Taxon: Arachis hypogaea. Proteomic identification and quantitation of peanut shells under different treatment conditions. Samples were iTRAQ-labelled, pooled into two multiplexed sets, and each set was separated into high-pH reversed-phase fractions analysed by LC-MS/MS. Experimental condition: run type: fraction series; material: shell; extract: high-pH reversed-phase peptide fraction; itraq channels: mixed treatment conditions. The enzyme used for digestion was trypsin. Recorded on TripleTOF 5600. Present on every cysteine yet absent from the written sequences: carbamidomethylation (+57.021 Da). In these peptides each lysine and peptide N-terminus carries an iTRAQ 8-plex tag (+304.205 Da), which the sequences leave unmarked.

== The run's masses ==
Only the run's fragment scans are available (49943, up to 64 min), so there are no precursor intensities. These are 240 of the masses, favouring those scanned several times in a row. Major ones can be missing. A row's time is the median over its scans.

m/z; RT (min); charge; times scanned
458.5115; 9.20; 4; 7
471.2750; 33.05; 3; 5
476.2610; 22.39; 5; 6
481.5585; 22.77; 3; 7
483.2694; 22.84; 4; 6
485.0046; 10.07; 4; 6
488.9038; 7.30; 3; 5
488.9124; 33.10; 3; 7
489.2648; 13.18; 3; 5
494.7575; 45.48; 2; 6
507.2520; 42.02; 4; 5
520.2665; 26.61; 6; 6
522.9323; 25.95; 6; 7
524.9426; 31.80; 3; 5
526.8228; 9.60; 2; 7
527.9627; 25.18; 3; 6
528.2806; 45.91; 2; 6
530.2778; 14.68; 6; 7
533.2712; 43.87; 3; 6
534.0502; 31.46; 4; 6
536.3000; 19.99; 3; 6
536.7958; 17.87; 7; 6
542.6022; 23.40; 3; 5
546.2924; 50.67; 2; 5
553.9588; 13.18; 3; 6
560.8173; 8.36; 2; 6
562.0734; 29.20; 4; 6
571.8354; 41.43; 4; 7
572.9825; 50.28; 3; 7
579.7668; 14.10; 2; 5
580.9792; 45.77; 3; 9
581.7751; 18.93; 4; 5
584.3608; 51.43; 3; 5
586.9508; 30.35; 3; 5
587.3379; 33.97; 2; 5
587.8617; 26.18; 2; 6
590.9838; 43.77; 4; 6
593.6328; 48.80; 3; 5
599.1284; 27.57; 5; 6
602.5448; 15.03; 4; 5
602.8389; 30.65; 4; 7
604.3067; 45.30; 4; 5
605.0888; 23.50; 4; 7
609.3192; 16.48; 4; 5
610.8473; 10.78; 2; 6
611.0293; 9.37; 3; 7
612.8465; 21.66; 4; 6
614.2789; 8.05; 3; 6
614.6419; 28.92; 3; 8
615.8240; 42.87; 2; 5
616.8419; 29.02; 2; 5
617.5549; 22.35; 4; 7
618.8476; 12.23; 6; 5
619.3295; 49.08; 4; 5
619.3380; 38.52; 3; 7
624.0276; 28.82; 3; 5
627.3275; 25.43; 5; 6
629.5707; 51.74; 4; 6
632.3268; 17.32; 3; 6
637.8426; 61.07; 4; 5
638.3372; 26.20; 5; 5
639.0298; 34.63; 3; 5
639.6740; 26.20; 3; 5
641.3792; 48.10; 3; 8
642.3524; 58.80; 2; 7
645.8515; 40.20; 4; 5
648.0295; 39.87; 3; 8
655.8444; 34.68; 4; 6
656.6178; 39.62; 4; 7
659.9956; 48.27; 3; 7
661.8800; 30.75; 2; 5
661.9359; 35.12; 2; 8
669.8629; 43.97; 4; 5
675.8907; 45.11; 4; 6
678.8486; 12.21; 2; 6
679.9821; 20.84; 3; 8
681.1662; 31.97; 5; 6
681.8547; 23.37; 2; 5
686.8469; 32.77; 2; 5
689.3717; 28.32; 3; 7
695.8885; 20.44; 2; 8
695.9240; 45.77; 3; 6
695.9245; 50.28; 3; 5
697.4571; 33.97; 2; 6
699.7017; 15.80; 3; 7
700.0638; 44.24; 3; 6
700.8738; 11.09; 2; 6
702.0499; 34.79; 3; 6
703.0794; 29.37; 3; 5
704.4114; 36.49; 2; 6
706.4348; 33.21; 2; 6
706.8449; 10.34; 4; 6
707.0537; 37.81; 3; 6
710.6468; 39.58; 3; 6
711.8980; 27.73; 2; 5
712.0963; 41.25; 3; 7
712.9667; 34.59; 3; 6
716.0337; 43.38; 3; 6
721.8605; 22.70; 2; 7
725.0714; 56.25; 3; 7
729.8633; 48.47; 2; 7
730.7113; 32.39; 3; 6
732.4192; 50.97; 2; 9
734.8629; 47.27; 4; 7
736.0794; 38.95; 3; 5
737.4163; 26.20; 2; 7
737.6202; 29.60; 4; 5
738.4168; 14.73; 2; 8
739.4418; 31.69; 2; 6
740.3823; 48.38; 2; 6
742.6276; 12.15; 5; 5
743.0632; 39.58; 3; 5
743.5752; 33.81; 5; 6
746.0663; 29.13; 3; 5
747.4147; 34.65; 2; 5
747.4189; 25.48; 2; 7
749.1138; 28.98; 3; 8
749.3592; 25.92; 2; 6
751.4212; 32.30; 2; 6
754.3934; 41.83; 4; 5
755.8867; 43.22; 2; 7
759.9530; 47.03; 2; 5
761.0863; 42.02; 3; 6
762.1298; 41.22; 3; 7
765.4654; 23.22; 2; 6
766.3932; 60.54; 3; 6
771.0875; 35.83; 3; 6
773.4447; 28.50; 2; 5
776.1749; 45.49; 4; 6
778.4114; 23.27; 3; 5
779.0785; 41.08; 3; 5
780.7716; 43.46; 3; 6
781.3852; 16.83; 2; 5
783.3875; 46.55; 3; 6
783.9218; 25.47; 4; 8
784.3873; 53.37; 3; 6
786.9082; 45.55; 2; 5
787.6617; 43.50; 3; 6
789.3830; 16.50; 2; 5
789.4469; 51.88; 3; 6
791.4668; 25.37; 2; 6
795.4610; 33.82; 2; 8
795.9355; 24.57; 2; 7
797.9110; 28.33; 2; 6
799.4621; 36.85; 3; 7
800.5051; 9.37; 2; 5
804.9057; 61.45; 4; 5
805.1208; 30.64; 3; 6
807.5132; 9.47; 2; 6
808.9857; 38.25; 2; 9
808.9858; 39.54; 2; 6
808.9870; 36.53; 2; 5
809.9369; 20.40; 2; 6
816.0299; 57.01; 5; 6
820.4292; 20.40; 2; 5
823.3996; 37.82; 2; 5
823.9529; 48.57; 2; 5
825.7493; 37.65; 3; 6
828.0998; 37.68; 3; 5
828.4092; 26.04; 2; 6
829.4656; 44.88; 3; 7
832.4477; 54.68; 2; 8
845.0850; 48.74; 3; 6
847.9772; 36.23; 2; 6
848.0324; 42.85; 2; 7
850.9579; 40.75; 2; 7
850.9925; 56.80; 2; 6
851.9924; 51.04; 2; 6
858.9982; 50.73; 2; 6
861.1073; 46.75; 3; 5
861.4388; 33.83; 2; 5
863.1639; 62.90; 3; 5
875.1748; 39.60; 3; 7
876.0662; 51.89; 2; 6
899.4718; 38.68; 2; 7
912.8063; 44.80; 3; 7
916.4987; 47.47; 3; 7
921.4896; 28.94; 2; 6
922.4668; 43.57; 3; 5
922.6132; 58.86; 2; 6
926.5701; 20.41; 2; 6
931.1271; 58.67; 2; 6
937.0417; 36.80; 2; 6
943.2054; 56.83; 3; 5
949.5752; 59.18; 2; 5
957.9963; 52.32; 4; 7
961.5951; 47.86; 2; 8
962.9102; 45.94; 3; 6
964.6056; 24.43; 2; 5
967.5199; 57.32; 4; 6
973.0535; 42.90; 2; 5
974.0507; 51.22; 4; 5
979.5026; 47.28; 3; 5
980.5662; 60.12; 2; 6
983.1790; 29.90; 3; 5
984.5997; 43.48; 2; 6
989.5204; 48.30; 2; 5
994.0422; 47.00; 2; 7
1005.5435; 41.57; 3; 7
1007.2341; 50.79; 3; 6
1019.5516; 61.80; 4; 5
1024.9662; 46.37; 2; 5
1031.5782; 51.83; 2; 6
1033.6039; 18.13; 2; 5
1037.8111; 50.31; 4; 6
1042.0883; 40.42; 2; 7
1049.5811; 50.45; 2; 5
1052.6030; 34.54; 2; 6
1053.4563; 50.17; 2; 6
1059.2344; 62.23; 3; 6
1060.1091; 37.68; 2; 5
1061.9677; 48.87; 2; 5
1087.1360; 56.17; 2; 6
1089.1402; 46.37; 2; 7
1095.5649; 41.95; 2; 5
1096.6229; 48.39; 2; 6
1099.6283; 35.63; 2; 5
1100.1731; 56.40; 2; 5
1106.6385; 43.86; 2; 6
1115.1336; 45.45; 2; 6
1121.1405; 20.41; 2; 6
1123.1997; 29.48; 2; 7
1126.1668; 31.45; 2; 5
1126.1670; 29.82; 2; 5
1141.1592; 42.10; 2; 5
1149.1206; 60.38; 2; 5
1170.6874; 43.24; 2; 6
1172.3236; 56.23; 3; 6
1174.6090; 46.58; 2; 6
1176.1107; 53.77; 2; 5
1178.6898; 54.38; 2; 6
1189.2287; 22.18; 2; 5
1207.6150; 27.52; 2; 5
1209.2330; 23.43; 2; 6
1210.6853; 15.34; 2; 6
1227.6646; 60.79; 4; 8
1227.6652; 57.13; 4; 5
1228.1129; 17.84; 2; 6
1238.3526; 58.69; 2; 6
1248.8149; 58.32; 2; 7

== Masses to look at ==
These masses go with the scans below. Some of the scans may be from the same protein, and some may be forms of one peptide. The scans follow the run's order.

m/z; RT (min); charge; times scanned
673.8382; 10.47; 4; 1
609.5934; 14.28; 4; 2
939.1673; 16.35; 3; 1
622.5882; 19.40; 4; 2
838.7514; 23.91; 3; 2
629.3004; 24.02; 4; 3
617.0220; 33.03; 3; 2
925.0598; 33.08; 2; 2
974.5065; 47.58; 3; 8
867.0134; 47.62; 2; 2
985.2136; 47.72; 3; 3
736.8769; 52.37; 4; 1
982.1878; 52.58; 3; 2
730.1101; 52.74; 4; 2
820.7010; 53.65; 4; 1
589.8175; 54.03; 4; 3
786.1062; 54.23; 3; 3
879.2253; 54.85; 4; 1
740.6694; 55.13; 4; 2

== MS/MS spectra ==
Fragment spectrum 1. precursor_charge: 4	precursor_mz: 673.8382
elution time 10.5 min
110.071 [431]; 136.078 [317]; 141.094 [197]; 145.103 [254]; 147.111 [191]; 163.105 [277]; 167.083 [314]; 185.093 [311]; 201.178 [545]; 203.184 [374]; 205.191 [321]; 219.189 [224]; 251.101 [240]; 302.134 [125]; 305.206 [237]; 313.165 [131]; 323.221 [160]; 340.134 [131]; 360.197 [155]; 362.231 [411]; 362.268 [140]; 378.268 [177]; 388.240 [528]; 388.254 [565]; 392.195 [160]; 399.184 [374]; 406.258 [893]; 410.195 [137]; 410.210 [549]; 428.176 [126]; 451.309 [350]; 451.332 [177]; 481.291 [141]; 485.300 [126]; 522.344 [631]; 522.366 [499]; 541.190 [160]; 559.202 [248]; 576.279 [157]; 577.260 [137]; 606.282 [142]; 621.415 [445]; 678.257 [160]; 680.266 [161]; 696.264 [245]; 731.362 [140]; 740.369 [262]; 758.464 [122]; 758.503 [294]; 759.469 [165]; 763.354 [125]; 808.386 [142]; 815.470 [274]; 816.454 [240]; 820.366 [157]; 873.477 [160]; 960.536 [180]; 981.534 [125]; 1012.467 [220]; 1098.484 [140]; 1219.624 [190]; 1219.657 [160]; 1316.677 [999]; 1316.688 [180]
Proposed sequence: TPPTNPSVDYPSGDSDHVAK
Match confidence: probable
Protein: CTLH domain-containing protein (Ahy_A09g046666, A0A445BQL9)
Labelled peaks: 451.31 -> y1; 522.34 -> y2; 621.42 -> y3; 758.46 -> y4; 960.54 -> y6; 1219.62 -> y9; 1316.68 -> y10; 740.37 -> y11(2+); 406.26 -> b1; 815.47 -> b5; 731.36 -> y11-H2O(2+); 485.30 -> b2-H2O; 981.53 -> b7-H2O; 378.27 -> a1; 302.13 -> internal-SVD; 399.18 -> internal-PSVD; 110.07 -> immonium H; 136.08 -> immonium Y

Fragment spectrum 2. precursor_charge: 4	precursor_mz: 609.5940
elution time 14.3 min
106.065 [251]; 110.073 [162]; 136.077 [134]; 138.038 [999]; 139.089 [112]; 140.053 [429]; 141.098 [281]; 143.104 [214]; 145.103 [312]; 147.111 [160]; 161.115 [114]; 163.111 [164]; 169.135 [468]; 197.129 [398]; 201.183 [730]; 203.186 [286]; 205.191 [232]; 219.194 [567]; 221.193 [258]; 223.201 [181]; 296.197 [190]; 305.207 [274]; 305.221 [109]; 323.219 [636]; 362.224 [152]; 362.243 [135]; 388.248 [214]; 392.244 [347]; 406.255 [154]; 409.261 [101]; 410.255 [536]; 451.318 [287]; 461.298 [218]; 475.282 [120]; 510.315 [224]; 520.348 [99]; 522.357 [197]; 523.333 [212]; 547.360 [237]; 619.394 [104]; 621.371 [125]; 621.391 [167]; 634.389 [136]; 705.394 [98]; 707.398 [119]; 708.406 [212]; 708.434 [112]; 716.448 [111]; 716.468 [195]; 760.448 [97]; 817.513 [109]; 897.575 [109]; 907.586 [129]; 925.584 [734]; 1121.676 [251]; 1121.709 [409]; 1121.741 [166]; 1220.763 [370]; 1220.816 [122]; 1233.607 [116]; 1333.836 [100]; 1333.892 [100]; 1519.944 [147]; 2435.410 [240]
Proposed sequence: STKTNTSTPVSSGGAK
Match confidence: probable
Protein: Bifunctional inhibitor/plant lipid transfer protein/seed storage helical domain-containing protein (Ahy_A04g021425, A0A445DKT3)
Labelled peaks: 451.32 -> y1; 522.36 -> y2; 362.22 -> y5(2+); 705.39 -> y12(2+); 392.24 -> b1; 925.58 -> b3; 621.37 -> b6(2+); 475.28 -> b2-H2O; 907.59 -> b3-H2O; 2435.41 -> prec

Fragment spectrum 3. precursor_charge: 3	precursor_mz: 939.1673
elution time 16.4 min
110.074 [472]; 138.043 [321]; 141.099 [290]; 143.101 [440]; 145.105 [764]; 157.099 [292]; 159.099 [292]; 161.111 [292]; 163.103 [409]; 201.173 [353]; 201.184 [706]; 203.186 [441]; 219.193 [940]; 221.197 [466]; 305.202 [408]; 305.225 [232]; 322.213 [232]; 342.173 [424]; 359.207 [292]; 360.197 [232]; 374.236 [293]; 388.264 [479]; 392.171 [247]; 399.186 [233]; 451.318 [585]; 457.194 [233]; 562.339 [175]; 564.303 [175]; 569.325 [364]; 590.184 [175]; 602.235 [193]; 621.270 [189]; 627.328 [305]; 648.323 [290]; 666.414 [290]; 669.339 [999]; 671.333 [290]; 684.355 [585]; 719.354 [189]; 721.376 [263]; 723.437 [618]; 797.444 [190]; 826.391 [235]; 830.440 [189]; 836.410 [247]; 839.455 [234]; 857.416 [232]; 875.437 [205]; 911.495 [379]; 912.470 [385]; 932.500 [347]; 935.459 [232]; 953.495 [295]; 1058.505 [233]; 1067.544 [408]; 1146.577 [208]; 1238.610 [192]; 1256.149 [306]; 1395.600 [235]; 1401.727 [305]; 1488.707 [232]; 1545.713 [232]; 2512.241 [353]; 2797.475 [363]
Proposed sequence: TYDLNFKEENN(deam)DGSQK
Match confidence: possible
Other contenders: TYDLNFKEEN(deam)NDGSQK - unlikely; TYDLN(deam)FKEENNDGSQK - unlikely
Protein: phosphopyruvate hydratase (Ahy_B05g074162, A0A444YY24)
Labelled peaks (best match): 451.32 -> y1; 666.41 -> y3; 723.44 -> y4; 953.50 -> y6; 1067.54 -> y7; 569.33 -> b2; 684.36 -> b3; 797.44 -> b4; 911.50 -> b5

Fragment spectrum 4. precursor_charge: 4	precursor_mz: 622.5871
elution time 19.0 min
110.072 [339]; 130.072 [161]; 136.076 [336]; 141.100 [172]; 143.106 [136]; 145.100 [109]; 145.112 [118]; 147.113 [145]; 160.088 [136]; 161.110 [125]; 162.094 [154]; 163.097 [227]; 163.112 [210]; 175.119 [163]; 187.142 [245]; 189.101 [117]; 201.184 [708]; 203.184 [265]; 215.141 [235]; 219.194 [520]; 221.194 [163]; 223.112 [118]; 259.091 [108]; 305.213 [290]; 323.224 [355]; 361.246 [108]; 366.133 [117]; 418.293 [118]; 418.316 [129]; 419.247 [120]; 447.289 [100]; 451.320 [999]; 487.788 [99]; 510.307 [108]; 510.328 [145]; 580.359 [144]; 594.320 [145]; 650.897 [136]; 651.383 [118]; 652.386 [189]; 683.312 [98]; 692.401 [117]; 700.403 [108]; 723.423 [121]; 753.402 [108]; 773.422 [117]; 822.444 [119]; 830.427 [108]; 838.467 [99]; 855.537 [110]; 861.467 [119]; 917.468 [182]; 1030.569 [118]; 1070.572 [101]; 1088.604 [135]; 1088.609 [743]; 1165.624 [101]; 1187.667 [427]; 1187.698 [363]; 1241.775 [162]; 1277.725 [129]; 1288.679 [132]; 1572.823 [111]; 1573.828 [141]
Proposed sequence: RNGQTLNVLVSYDANSK
Match confidence: confident
Protein: Alpha-methyl-mannoside-specific lectin (Q70DJ5)
Labelled peaks: 451.32 -> y1; 652.39 -> y3; 723.42 -> y4; 838.47 -> y5; 594.32 -> y8(2+); 700.40 -> y10(2+); 861.47 -> b5; 487.79 -> b6(2+); 1088.61 -> b7; 1187.67 -> b8; 650.90 -> b9(2+); 136.08 -> immonium Y; 305.21 -> cleaved tag

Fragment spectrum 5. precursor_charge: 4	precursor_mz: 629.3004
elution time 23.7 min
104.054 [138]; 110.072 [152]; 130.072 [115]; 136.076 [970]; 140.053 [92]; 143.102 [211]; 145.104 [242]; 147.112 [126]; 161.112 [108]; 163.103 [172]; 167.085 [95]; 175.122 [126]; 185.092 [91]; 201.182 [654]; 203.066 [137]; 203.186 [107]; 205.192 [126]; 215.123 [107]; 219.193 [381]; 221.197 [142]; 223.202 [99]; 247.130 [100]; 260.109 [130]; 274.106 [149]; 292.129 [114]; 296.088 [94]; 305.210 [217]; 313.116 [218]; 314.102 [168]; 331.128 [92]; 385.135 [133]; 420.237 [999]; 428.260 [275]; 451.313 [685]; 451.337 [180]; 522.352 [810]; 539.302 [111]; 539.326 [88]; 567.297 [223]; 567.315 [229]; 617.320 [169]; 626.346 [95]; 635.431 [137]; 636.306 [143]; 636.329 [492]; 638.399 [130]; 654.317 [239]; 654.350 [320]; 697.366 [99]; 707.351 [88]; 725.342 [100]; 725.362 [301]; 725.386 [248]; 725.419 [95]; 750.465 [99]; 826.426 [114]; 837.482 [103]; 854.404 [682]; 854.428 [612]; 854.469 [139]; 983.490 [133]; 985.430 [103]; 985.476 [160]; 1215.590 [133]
Proposed sequence: DFSAEMQSDAYQSDIAK
Match confidence: confident
Protein: Serine hydroxymethyltransferase (Ahy_A07g036655, A0A445CGM8)
Labelled peaks: 451.31 -> y1; 522.35 -> y2; 635.43 -> y3; 750.47 -> y4; 420.24 -> b1; 567.32 -> b2; 654.35 -> b3; 725.39 -> b4; 854.43 -> b5; 985.48 -> b6; 636.33 -> b3-H2O; 626.35 -> a3; 826.43 -> a5; 203.07 -> internal-SD; 260.11 -> internal-MQ; 274.11 -> internal-SDA; 292.13 -> internal-YQ; 313.12 -> internal-QSD-H2O; 331.13 -> internal-QSD; 104.05 -> immonium M; 136.08 -> immonium Y

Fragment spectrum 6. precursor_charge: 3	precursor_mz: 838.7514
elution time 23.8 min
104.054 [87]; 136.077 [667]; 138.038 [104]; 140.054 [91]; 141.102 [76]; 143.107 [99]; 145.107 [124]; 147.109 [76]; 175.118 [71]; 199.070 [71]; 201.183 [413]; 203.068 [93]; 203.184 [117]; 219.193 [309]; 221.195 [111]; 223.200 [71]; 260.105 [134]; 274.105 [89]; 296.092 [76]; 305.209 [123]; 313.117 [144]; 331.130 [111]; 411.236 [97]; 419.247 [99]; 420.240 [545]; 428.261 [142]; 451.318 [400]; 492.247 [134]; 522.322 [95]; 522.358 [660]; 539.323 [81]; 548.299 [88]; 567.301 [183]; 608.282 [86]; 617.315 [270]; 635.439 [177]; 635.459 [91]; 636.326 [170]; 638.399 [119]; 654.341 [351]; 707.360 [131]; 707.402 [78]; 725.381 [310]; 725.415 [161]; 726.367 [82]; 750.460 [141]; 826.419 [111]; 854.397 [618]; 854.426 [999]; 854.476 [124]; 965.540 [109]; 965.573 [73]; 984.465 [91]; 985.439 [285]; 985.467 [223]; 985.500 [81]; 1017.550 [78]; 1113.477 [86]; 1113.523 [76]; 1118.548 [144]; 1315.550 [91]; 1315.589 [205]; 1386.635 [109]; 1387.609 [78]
Same neutral mass as scan 5, in a different charge state and at about the same time. The peaks in common include scan 5's b3, b4, b5, b6, y1, y2, y3 and y4.
Proposed sequence: DFSAEMQSDAYQSDIAK
Match confidence: confident
Protein: Serine hydroxymethyltransferase (Ahy_A07g036655, A0A445CGM8)
Labelled peaks: 451.32 -> y1; 522.36 -> y2; 635.44 -> y3; 750.46 -> y4; 419.25 -> y5(2+); 965.57 -> y6; 420.24 -> b1; 567.30 -> b2; 654.34 -> b3; 725.38 -> b4; 854.43 -> b5; 985.47 -> b6; 1113.52 -> b7; 1315.59 -> b9; 1386.64 -> b10; 636.33 -> b3-H2O; 707.36 -> b4-H2O; 539.32 -> a2; 203.07 -> internal-SD; 260.11 -> internal-MQ; 274.11 -> internal-SDA; 104.05 -> immonium M; 136.08 -> immonium Y

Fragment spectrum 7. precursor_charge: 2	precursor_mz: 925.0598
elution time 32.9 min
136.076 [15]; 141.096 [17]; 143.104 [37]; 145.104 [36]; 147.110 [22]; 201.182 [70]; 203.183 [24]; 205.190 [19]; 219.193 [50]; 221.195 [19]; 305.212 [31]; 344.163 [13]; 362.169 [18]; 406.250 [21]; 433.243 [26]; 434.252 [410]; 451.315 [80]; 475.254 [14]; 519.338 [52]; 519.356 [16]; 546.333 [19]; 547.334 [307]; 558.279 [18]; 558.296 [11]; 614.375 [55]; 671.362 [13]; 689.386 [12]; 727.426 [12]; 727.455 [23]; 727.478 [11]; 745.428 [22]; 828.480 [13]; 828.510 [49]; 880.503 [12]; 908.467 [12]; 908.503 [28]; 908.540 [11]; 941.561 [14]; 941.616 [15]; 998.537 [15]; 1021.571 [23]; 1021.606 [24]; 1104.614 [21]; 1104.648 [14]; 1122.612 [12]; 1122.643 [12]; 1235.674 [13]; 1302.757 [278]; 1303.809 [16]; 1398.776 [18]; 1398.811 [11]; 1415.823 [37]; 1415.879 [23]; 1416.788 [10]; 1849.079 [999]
Proposed sequence: EIPTYITLYK
Match confidence: confident
Protein: Alpha/beta hydrolase fold-3 domain-containing protein (Ahy_A05g025002, A0A445D803)
Labelled peaks: 451.32 -> y1; 614.38 -> y2; 727.46 -> y3; 828.51 -> y4; 941.62 -> y5; 1104.65 -> y6; 1302.76 -> y8; 1415.82 -> y9; 434.25 -> b1; 547.33 -> b2; 745.43 -> b4; 908.50 -> b5; 1021.57 -> b6; 1122.64 -> b7; 1398.78 -> b9; 1398.81 -> y9-NH3; 727.43 -> b4-H2O; 1104.61 -> b7-H2O; 406.25 -> a1; 519.34 -> a2; 880.50 -> a5; 1849.08 -> prec; 362.17 -> internal-PTY; 475.25 -> internal-IPTY; 689.39 -> internal-PTYITL; 136.08 -> immonium Y; 305.21 -> cleaved tag

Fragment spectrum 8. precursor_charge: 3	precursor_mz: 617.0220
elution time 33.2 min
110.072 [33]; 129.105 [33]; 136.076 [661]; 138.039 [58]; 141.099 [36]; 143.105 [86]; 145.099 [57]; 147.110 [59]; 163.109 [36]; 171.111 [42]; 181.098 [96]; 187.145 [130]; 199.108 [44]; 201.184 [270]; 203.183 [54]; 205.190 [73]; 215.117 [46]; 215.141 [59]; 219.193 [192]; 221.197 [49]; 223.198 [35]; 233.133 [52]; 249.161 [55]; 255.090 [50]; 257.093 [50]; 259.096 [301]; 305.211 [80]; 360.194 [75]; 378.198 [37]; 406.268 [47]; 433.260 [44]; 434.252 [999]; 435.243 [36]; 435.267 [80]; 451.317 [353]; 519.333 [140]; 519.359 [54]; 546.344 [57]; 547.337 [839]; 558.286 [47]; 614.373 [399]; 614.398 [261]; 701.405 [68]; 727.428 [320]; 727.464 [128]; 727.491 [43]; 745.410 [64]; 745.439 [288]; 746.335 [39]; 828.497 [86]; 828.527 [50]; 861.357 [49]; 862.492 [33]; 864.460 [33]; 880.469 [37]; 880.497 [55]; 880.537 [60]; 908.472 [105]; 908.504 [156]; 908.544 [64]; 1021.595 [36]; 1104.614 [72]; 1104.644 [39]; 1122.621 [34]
The same neutral mass as scan 7, at another charge and at about the same time. Shared peaks include that scan's b4, b5, b7, y1, y2, y3, y4 and y6.
Proposed sequence: EIPTYITLYK
Match confidence: confident
Protein: Alpha/beta hydrolase fold-3 domain-containing protein (Ahy_A05g025002, A0A445D803)
Labelled peaks: 451.32 -> y1; 614.37 -> y2; 727.46 -> y3; 828.53 -> y4; 1104.64 -> y6; 434.25 -> b1; 547.34 -> b2; 745.44 -> b4; 908.50 -> b5; 1021.60 -> b6; 1122.62 -> b7; 727.43 -> b4-H2O; 1104.61 -> b7-H2O; 406.27 -> a1; 171.11 -> internal-PT-CO; 181.10 -> internal-PT-H2O; 187.15 -> internal-IT-CO; 199.11 -> internal-PT; 215.14 -> internal-IT; 136.08 -> immonium Y; 305.21 -> cleaved tag

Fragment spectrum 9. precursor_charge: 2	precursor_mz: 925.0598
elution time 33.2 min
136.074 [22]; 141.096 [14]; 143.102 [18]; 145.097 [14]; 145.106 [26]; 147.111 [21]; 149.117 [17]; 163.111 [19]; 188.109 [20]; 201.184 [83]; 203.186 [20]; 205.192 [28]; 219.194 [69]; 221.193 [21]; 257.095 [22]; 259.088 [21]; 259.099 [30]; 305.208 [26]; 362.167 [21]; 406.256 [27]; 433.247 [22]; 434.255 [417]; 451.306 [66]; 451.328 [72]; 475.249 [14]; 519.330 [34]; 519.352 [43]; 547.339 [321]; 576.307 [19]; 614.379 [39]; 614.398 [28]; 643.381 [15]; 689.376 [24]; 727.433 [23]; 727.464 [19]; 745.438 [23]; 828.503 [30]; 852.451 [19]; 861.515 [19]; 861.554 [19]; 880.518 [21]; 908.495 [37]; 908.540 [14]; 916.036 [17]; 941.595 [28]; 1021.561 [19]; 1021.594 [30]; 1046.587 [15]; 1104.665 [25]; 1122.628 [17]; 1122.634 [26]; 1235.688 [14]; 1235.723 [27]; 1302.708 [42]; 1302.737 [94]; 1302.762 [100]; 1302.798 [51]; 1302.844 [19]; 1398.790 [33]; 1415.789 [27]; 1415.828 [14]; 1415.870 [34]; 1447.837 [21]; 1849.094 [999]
Same precursor as scan 7 and at about the same time. Shared peaks include scan 7's b9, y2, y3, y4, y5, y6, y8 and y9.
Proposed sequence: EIPTYITLYK
Match confidence: confident
Protein: Alpha/beta hydrolase fold-3 domain-containing protein (Ahy_A05g025002, A0A445D803)
Labelled peaks: 614.38 -> y2; 727.46 -> y3; 828.50 -> y4; 941.60 -> y5; 1104.67 -> y6; 1302.76 -> y8; 1415.83 -> y9; 434.26 -> b1; 547.34 -> b2; 745.44 -> b4; 908.50 -> b5; 1021.59 -> b6; 1122.63 -> b7; 1235.72 -> b8; 1398.79 -> b9; 643.38 -> y8-NH3(2+); 727.43 -> b4-H2O; 406.26 -> a1; 519.35 -> a2; 916.04 -> prec-H2O(2+); 1849.09 -> prec; 136.07 -> immonium Y

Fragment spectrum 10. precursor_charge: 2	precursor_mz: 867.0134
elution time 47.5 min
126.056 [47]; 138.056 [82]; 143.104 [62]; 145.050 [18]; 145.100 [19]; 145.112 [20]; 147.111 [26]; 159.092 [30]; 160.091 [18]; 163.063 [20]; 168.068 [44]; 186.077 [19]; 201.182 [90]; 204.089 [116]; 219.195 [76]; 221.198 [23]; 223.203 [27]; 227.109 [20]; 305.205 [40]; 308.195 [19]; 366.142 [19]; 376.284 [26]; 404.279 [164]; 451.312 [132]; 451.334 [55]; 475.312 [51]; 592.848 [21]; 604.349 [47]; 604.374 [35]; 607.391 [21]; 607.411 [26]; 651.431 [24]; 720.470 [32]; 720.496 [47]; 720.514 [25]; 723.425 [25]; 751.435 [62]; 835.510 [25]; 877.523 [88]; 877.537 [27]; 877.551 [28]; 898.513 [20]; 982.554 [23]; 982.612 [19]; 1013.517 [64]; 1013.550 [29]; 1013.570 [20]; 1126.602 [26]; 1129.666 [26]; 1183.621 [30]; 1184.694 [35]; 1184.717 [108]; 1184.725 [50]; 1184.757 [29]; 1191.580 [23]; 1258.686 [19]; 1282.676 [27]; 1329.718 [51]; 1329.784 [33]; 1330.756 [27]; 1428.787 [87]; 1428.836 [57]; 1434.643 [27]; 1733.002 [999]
Proposed sequence: VAEFFDLGVK
Match confidence: confident
Protein: Serine hydroxymethyltransferase (Ahy_A07g036655, A0A445CGM8)
Labelled peaks: 451.31 -> y1; 607.41 -> y3; 720.50 -> y4; 835.51 -> y5; 1129.67 -> y7; 1258.69 -> y8; 1329.72 -> y9; 404.28 -> b1; 475.31 -> b2; 604.35 -> b3; 751.44 -> b4; 898.51 -> b5; 1013.52 -> b6; 1126.60 -> b7; 1183.62 -> b8; 1282.68 -> b9; 376.28 -> a1; 723.43 -> a4; 1733.00 -> prec

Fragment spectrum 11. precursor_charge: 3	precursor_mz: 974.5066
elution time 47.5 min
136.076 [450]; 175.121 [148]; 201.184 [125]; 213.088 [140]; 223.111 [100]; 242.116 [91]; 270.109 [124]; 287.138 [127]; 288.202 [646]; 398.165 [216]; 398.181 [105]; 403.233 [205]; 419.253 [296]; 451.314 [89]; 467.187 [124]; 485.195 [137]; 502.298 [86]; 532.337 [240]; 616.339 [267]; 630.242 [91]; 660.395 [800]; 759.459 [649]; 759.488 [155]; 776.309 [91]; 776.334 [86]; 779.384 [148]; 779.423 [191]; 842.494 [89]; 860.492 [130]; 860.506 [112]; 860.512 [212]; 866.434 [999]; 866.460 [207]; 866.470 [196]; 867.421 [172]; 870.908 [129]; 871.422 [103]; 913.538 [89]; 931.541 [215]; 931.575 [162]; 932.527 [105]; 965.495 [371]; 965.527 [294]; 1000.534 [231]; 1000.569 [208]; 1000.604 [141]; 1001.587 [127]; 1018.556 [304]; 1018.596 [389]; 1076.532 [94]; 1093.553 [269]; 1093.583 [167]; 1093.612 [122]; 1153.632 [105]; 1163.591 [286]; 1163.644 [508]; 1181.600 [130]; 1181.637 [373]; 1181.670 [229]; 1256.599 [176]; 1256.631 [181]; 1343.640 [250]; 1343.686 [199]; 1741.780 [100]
Proposed sequence: NLQVTASYPDGQSYQVSYNVDLR
Match confidence: confident
Protein: Alpha-methyl-mannoside-specific lectin (Q70DJ5)
Labelled peaks: 175.12 -> y1; 288.20 -> y2; 403.23 -> y3; 502.30 -> y4; 616.34 -> y5; 866.43 -> y7; 965.50 -> y8; 1093.55 -> y9; 1256.63 -> y10; 1343.64 -> y11; 870.91 -> y15(2+); 419.25 -> b1; 532.34 -> b2; 660.40 -> b3; 759.46 -> b4; 860.51 -> b5; 931.54 -> b6; 1018.60 -> b7; 1181.64 -> b8; 1076.53 -> y9-NH3; 842.49 -> b5-H2O; 913.54 -> b6-H2O; 1000.57 -> b7-H2O; 1163.64 -> b8-H2O; 213.09 -> internal-PD; 270.11 -> internal-PDG; 398.17 -> internal-PDGQ; 485.20 -> internal-PDGQS; 136.08 -> immonium Y

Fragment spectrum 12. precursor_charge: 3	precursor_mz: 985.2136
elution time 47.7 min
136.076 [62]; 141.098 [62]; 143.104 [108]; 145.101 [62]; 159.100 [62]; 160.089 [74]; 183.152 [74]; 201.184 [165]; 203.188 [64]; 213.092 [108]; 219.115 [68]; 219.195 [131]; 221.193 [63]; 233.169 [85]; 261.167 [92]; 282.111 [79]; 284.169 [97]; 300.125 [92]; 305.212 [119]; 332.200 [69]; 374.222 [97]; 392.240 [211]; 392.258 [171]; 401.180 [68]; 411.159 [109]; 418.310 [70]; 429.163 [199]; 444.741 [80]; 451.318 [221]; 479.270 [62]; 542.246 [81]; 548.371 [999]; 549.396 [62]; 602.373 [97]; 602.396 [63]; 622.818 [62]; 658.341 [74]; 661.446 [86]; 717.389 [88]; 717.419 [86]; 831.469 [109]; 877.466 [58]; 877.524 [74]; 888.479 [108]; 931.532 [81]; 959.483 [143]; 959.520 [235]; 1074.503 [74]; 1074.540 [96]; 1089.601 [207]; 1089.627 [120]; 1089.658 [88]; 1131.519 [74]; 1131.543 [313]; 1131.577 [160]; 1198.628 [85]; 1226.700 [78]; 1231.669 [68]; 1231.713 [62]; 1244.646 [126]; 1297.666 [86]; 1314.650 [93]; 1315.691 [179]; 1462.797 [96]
Proposed sequence: SPIDNGADGIAFFIAAPDSEIPK
Match confidence: confident
Protein: Alpha-methyl-mannoside-specific lectin (Q70DJ5)
Labelled peaks: 451.32 -> y1; 548.37 -> y2; 661.45 -> y3; 877.52 -> y5; 1089.60 -> y7; 1231.67 -> y9; 392.24 -> b1; 602.37 -> b3; 717.42 -> b4; 888.48 -> b6; 959.52 -> b7; 1074.54 -> b8; 1131.54 -> b9; 1244.65 -> b10; 1315.69 -> b11; 931.53 -> y15-H2O(2+); 1297.67 -> b11-H2O; 219.12 -> internal-AF; 429.16 -> internal-PDSE; 542.25 -> internal-PDSEI; 305.21 -> cleaved tag

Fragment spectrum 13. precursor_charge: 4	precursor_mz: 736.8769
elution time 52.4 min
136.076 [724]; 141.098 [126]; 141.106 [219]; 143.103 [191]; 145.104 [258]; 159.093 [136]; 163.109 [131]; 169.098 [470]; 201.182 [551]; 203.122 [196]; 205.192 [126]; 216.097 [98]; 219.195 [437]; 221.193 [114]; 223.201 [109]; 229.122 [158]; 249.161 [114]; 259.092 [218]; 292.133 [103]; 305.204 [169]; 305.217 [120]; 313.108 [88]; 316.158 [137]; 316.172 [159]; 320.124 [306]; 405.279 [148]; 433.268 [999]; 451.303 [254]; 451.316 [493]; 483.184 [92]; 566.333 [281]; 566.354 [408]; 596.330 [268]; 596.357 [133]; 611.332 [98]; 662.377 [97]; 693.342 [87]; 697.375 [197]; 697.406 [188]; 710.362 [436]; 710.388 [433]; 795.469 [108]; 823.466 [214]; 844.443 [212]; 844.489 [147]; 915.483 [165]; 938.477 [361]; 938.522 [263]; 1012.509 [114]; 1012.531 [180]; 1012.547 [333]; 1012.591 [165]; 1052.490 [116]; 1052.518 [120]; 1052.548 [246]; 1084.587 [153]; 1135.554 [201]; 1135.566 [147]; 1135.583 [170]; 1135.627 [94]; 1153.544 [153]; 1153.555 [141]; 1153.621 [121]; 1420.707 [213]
Proposed sequence: QYNLDNTIDGFYIAPAFMDK
Match confidence: confident
Protein: Ribulose bisphosphate carboxylase/oxygenase activase, chloroplastic (Ahy_A02g007075, A0A445EBQ2)
Labelled peaks: 451.32 -> y1; 566.35 -> y2; 697.38 -> y3; 844.44 -> y4; 915.48 -> y5; 1012.55 -> y6; 433.27 -> b1; 596.33 -> b2; 710.39 -> b3; 823.47 -> b4; 938.48 -> b5; 1052.52 -> b6; 1153.56 -> b7; 693.34 -> b3-NH3; 1135.57 -> b7-H2O; 1420.71 -> b10-H2O; 405.28 -> a1; 320.12 -> internal-DGF; 483.18 -> internal-DGFY; 136.08 -> immonium Y

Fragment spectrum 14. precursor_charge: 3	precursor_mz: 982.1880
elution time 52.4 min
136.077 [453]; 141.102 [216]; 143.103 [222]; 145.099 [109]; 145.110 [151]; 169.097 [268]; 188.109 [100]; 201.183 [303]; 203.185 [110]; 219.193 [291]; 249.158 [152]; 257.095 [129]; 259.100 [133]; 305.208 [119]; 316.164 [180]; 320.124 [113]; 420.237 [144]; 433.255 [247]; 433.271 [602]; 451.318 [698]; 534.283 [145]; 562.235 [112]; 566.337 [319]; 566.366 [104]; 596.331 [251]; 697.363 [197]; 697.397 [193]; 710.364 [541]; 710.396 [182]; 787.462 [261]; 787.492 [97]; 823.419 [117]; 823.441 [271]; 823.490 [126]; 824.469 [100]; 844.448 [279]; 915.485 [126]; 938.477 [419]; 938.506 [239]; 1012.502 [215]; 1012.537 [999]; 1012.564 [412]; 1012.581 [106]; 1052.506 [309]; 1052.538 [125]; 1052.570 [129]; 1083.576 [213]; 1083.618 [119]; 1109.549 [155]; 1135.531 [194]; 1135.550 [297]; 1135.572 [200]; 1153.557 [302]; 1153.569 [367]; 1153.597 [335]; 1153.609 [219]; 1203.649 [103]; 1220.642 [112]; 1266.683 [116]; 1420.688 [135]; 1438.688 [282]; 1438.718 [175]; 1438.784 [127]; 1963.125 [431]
Same neutral mass as scan 13, in a different charge state and at about the same time. The peaks in common include scan 13's b2, b5, b6, b7, y1, y4, y5 and y6.
Proposed sequence: QYNLDNTIDGFYIAPAFMDK
Match confidence: confident
Protein: Ribulose bisphosphate carboxylase/oxygenase activase, chloroplastic (Ahy_A02g007075, A0A445EBQ2)
Labelled peaks: 451.32 -> y1; 566.34 -> y2; 697.40 -> y3; 844.45 -> y4; 915.49 -> y5; 1012.54 -> y6; 1083.58 -> y7; 433.27 -> b1; 596.33 -> b2; 710.36 -> b3; 823.44 -> b4; 938.48 -> b5; 1052.54 -> b6; 1153.57 -> b7; 1266.68 -> b8; 1438.72 -> b10; 1052.51 -> y16-H2O(2+); 1109.55 -> y17-NH3(2+); 1135.57 -> b7-H2O; 1420.69 -> b10-H2O; 141.10 -> internal-AP-CO; 169.10 -> internal-AP; 316.16 -> internal-PAF; 320.12 -> internal-DGF; 136.08 -> immonium Y; 305.21 -> cleaved tag

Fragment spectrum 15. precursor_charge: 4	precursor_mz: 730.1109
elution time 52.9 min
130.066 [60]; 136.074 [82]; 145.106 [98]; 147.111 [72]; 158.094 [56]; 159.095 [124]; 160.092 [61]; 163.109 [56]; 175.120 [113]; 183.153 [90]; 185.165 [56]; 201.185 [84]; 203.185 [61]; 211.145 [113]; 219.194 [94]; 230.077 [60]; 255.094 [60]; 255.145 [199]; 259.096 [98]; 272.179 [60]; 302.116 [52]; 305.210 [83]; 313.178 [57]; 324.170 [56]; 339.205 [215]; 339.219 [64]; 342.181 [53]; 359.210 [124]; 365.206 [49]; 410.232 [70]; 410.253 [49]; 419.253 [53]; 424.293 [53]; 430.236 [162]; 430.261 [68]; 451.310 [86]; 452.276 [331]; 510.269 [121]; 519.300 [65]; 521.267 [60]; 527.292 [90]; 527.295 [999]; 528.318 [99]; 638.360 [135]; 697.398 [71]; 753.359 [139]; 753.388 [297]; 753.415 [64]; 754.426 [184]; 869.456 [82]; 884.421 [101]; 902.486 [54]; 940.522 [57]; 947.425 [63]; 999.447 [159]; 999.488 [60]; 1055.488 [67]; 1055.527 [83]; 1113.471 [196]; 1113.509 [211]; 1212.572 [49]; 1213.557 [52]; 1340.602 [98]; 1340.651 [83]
Proposed sequence: FWDMDNVQPLQAIDADGGLPASPR
Match confidence: confident
Protein: CTLH domain-containing protein (Ahy_A09g046666, A0A445BQL9)
Labelled peaks: 175.12 -> y1; 359.21 -> y3; 430.24 -> y4; 527.30 -> y5; 697.40 -> y7; 754.43 -> y8; 869.46 -> y9; 1055.53 -> y11; 452.28 -> b1; 638.36 -> b2; 753.39 -> b3; 884.42 -> b4; 999.45 -> b5; 1113.51 -> b6; 1212.57 -> b7; 1340.60 -> b8; 158.09 -> y1-NH3; 255.15 -> y2-NH3; 342.18 -> y3-NH3; 510.27 -> y5-NH3; 424.29 -> a1; 211.15 -> internal-PL; 230.08 -> internal-DN; 302.12 -> internal-WD; 339.21 -> internal-QPL

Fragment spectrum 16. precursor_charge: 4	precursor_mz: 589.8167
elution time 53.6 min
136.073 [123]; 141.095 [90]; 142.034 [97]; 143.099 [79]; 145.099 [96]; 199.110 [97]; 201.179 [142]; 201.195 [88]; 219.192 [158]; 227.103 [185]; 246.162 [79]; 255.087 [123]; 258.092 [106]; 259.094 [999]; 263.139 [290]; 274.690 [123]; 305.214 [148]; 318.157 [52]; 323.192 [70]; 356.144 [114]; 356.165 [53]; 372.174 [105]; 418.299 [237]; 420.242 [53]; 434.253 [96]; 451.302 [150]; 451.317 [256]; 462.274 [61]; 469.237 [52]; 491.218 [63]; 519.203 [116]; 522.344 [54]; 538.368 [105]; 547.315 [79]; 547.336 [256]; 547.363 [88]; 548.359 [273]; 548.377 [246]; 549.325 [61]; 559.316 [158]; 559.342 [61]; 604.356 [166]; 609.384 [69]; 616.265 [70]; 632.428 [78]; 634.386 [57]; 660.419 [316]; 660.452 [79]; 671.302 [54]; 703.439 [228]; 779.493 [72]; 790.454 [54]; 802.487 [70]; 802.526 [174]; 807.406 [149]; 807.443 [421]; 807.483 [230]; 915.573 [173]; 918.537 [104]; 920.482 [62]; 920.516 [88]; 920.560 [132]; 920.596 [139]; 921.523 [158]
Proposed sequence: LELFLPEEYPMAAPK
Match confidence: confident
Protein: UBC core domain-containing protein (Ahy_B03g066326, A0A445A3T0)
Labelled peaks: 451.32 -> y1; 548.38 -> y2; 274.69 -> y2(2+); 918.54 -> y6; 418.30 -> b1; 547.34 -> b2; 660.42 -> b3; 807.48 -> b4; 920.56 -> b5; 632.43 -> a3; 779.49 -> a4; 356.14 -> internal-PEE; 136.07 -> immonium Y; 305.21 -> cleaved tag

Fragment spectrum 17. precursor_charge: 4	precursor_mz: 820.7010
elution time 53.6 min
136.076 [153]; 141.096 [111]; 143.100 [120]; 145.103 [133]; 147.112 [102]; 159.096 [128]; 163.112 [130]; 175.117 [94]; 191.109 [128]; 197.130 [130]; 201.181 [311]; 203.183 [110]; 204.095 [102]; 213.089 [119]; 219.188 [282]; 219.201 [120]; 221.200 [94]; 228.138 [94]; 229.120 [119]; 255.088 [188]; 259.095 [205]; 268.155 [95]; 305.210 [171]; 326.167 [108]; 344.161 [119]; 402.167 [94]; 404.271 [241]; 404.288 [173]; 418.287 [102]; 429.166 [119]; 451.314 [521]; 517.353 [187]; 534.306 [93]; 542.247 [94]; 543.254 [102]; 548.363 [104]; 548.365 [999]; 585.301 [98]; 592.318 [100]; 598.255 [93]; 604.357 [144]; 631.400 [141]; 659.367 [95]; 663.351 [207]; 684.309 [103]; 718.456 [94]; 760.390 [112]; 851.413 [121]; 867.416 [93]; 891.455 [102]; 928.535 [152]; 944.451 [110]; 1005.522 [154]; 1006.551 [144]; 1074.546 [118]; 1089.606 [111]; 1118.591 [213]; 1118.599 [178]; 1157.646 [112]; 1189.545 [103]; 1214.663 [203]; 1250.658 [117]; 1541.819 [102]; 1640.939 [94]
Relative to scan 12, the neutral mass is about 326.16 Da heavier. The peaks in common include scan 12's y1, y2 and y7.
Proposed sequence: VINSPIDNGADGIAFFIAAPDSEIPK
Match confidence: probable
Protein: Alpha-methyl-mannoside-specific lectin (Q70DJ5)
Labelled peaks: 451.31 -> y1; 548.37 -> y2; 1089.61 -> y7; 404.29 -> b1; 631.40 -> b3; 1157.65 -> b8; 1214.66 -> b9; 326.17 -> internal-PID; 542.25 -> internal-PDSEI; 305.21 -> cleaved tag

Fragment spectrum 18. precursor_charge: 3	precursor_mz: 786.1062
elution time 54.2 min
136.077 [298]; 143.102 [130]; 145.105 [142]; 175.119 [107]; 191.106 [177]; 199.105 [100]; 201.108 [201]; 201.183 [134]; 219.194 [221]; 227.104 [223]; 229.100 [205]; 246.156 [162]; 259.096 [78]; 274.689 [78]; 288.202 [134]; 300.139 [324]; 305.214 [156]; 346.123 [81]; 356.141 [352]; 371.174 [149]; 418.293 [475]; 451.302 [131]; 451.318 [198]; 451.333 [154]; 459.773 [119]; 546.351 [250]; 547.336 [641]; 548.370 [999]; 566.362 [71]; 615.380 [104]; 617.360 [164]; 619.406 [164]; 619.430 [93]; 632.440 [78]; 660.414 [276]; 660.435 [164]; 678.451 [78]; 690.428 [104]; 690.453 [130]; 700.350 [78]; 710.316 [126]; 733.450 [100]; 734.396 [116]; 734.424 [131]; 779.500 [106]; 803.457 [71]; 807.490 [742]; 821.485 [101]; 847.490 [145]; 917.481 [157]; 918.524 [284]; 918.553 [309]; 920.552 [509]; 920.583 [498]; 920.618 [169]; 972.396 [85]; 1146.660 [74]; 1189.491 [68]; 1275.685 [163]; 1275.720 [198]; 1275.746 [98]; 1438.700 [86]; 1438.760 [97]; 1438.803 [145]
The same neutral mass as scan 16, in a different charge state. The peaks in common include that scan's b1, b2, b3, b4, y1, y2, y2(2+) and y6.
Proposed sequence: LELFLPEEYPMAAPK
Match confidence: confident
Protein: UBC core domain-containing protein (Ahy_B03g066326, A0A445A3T0)
Labelled peaks: 451.32 -> y1; 548.37 -> y2; 274.69 -> y2(2+); 619.41 -> y3; 690.45 -> y4; 821.49 -> y5; 918.52 -> y6; 459.77 -> y6(2+); 418.29 -> b1; 547.34 -> b2; 660.41 -> b3; 807.49 -> b4; 920.58 -> b5; 1146.66 -> b7; 1275.72 -> b8; 1438.76 -> b9; 632.44 -> a3; 779.50 -> a4; 199.11 -> internal-PE-CO; 227.10 -> internal-PE; 229.10 -> internal-PM; 300.14 -> internal-PMA; 371.17 -> internal-PMAA; 136.08 -> immonium Y; 305.21 -> cleaved tag

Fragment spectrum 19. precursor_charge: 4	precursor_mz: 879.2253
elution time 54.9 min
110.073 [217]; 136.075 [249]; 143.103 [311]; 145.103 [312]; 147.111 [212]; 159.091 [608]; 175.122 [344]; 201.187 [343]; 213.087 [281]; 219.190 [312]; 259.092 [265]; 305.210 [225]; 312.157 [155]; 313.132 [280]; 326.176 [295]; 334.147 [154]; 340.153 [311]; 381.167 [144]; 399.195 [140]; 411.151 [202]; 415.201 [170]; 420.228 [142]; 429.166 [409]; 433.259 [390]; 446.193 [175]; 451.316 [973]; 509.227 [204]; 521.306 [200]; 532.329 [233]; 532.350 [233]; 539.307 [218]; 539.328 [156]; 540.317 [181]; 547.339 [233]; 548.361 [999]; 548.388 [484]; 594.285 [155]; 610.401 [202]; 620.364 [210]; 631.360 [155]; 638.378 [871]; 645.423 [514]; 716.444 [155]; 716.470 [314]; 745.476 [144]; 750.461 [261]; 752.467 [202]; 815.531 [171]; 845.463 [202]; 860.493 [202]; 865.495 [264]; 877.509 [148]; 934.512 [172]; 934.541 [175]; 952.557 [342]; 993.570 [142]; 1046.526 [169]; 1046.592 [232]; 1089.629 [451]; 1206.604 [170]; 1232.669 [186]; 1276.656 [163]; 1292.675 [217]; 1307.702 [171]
Against scan 17, the neutral mass is about 234.10 Da heavier. Shared peaks include that scan's y1, y2 and y7. Shifted by that mass: that scan's b1 to 638.38 (b3 here), b3 to 865.50 (b5 here).
Proposed sequence: SFVINSPIDNGADGIAFFIAAPDSEIPK
Match confidence: probable
Protein: Alpha-methyl-mannoside-specific lectin (Q70DJ5)
Labelled peaks: 451.32 -> y1; 548.36 -> y2; 877.51 -> y5; 1089.63 -> y7; 539.31 -> b2; 638.38 -> b3; 865.50 -> b5; 952.56 -> b6; 860.49 -> y5-NH3; 521.31 -> b2-H2O; 620.36 -> b3-H2O; 934.54 -> b6-H2O; 305.21 -> cleaved tag

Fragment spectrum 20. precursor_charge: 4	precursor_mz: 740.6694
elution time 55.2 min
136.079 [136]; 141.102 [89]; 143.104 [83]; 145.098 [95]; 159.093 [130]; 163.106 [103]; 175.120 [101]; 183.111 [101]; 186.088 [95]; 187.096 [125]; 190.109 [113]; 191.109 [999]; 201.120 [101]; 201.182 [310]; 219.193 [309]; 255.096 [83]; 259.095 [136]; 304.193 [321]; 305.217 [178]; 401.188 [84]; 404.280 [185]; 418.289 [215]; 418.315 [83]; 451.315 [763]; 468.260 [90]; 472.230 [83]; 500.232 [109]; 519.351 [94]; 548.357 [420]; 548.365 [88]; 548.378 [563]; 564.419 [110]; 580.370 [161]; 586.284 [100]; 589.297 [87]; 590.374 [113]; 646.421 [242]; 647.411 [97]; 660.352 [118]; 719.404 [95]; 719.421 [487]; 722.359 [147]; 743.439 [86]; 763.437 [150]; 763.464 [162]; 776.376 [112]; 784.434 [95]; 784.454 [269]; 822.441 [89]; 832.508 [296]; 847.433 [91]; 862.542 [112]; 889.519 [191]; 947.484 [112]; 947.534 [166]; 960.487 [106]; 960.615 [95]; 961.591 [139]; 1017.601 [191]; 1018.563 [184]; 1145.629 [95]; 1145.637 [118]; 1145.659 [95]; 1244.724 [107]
Proposed sequence: LTAEIGQQVQIVGDDLLVTNPK
Match confidence: confident
Protein: phosphopyruvate hydratase (Ahy_B05g074162, A0A444YY24)
Labelled peaks: 451.32 -> y1; 548.37 -> y2; 763.46 -> y4; 862.54 -> y5; 418.29 -> b1; 519.35 -> b2; 590.37 -> b3; 719.42 -> b4; 832.51 -> b5; 889.52 -> b6; 1017.60 -> b7; 1145.64 -> b8; 1244.72 -> b9

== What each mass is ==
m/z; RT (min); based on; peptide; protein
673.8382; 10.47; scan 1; TPPTNPSVDYPSGDSDHVAK; CTLH domain-containing protein (A0A445BQL9)
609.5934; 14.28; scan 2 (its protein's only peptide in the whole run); STKTNTSTPVSSGGAK; Bifunctional inhibitor/plant lipid transfer protein/seed storage helical domain-containing protein (A0A445DKT3) (rests on one peptide)
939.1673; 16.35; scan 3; TYDLNFKEENN(deam)DGSQK (uncertain); phosphopyruvate hydratase (A0A444YY24)
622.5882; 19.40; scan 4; RNGQTLNVLVSYDANSK; Alpha-methyl-mannoside-specific lectin (Q70DJ5)
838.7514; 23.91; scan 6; DFSAEMQSDAYQSDIAK; Serine hydroxymethyltransferase (A0A445CGM8)
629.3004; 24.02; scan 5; DFSAEMQSDAYQSDIAK; Serine hydroxymethyltransferase (A0A445CGM8)
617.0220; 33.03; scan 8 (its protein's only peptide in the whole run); EIPTYITLYK; Alpha/beta hydrolase fold-3 domain-containing protein (A0A445D803) (rests on one peptide)
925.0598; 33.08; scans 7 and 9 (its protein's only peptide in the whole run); EIPTYITLYK; Alpha/beta hydrolase fold-3 domain-containing protein (A0A445D803) (rests on one peptide)
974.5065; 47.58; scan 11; NLQVTASYPDGQSYQVSYNVDLR; Alpha-methyl-mannoside-specific lectin (Q70DJ5)
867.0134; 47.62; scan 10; VAEFFDLGVK; Serine hydroxymethyltransferase (A0A445CGM8)
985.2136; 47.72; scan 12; SPIDNGADGIAFFIAAPDSEIPK; Alpha-methyl-mannoside-specific lectin (Q70DJ5)
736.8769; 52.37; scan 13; QYNLDNTIDGFYIAPAFMDK; Ribulose bisphosphate carboxylase/oxygenase activase, chloroplastic (A0A445EBQ2)
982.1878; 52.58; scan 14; QYNLDNTIDGFYIAPAFMDK; Ribulose bisphosphate carboxylase/oxygenase activase, chloroplastic (A0A445EBQ2)
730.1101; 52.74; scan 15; FWDMDNVQPLQAIDADGGLPASPR; CTLH domain-containing protein (A0A445BQL9)
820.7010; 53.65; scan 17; VINSPIDNGADGIAFFIAAPDSEIPK; Alpha-methyl-mannoside-specific lectin (Q70DJ5)
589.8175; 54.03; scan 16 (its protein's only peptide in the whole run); LELFLPEEYPMAAPK; UBC core domain-containing protein (A0A445A3T0) (rests on one peptide)
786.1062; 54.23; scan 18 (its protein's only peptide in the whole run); LELFLPEEYPMAAPK; UBC core domain-containing protein (A0A445A3T0) (rests on one peptide)
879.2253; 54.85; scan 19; SFVINSPIDNGADGIAFFIAAPDSEIPK; Alpha-methyl-mannoside-specific lectin (Q70DJ5)
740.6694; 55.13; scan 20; LTAEIGQQVQIVGDDLLVTNPK; phosphopyruvate hydratase (A0A444YY24)

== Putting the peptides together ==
- Scans 1 and 15: 2 peptides of CTLH domain-containing protein (Ahy_A09g046666, A0A445BQL9). These scans cover residues 287-306 and 626-649 of its 1138 residues.
- Scans 3 and 20: 2 peptides of phosphopyruvate hydratase (Ahy_B05g074162, A0A444YY24). These scans cover residues 263-278 and 315-336 of its 445 residues.
- Scans 4, 11, 12, 17 and 19: 5 peptides of Alpha-methyl-mannoside-specific lectin (Q70DJ5). These scans cover residues 102-129 and 193-232 of its 280 residues.
- Scans 5, 6 and 10: 2 peptides of Serine hydroxymethyltransferase (Ahy_A07g036655, A0A445CGM8). These scans cover residues 440-449 and 465-481 of its 507 residues.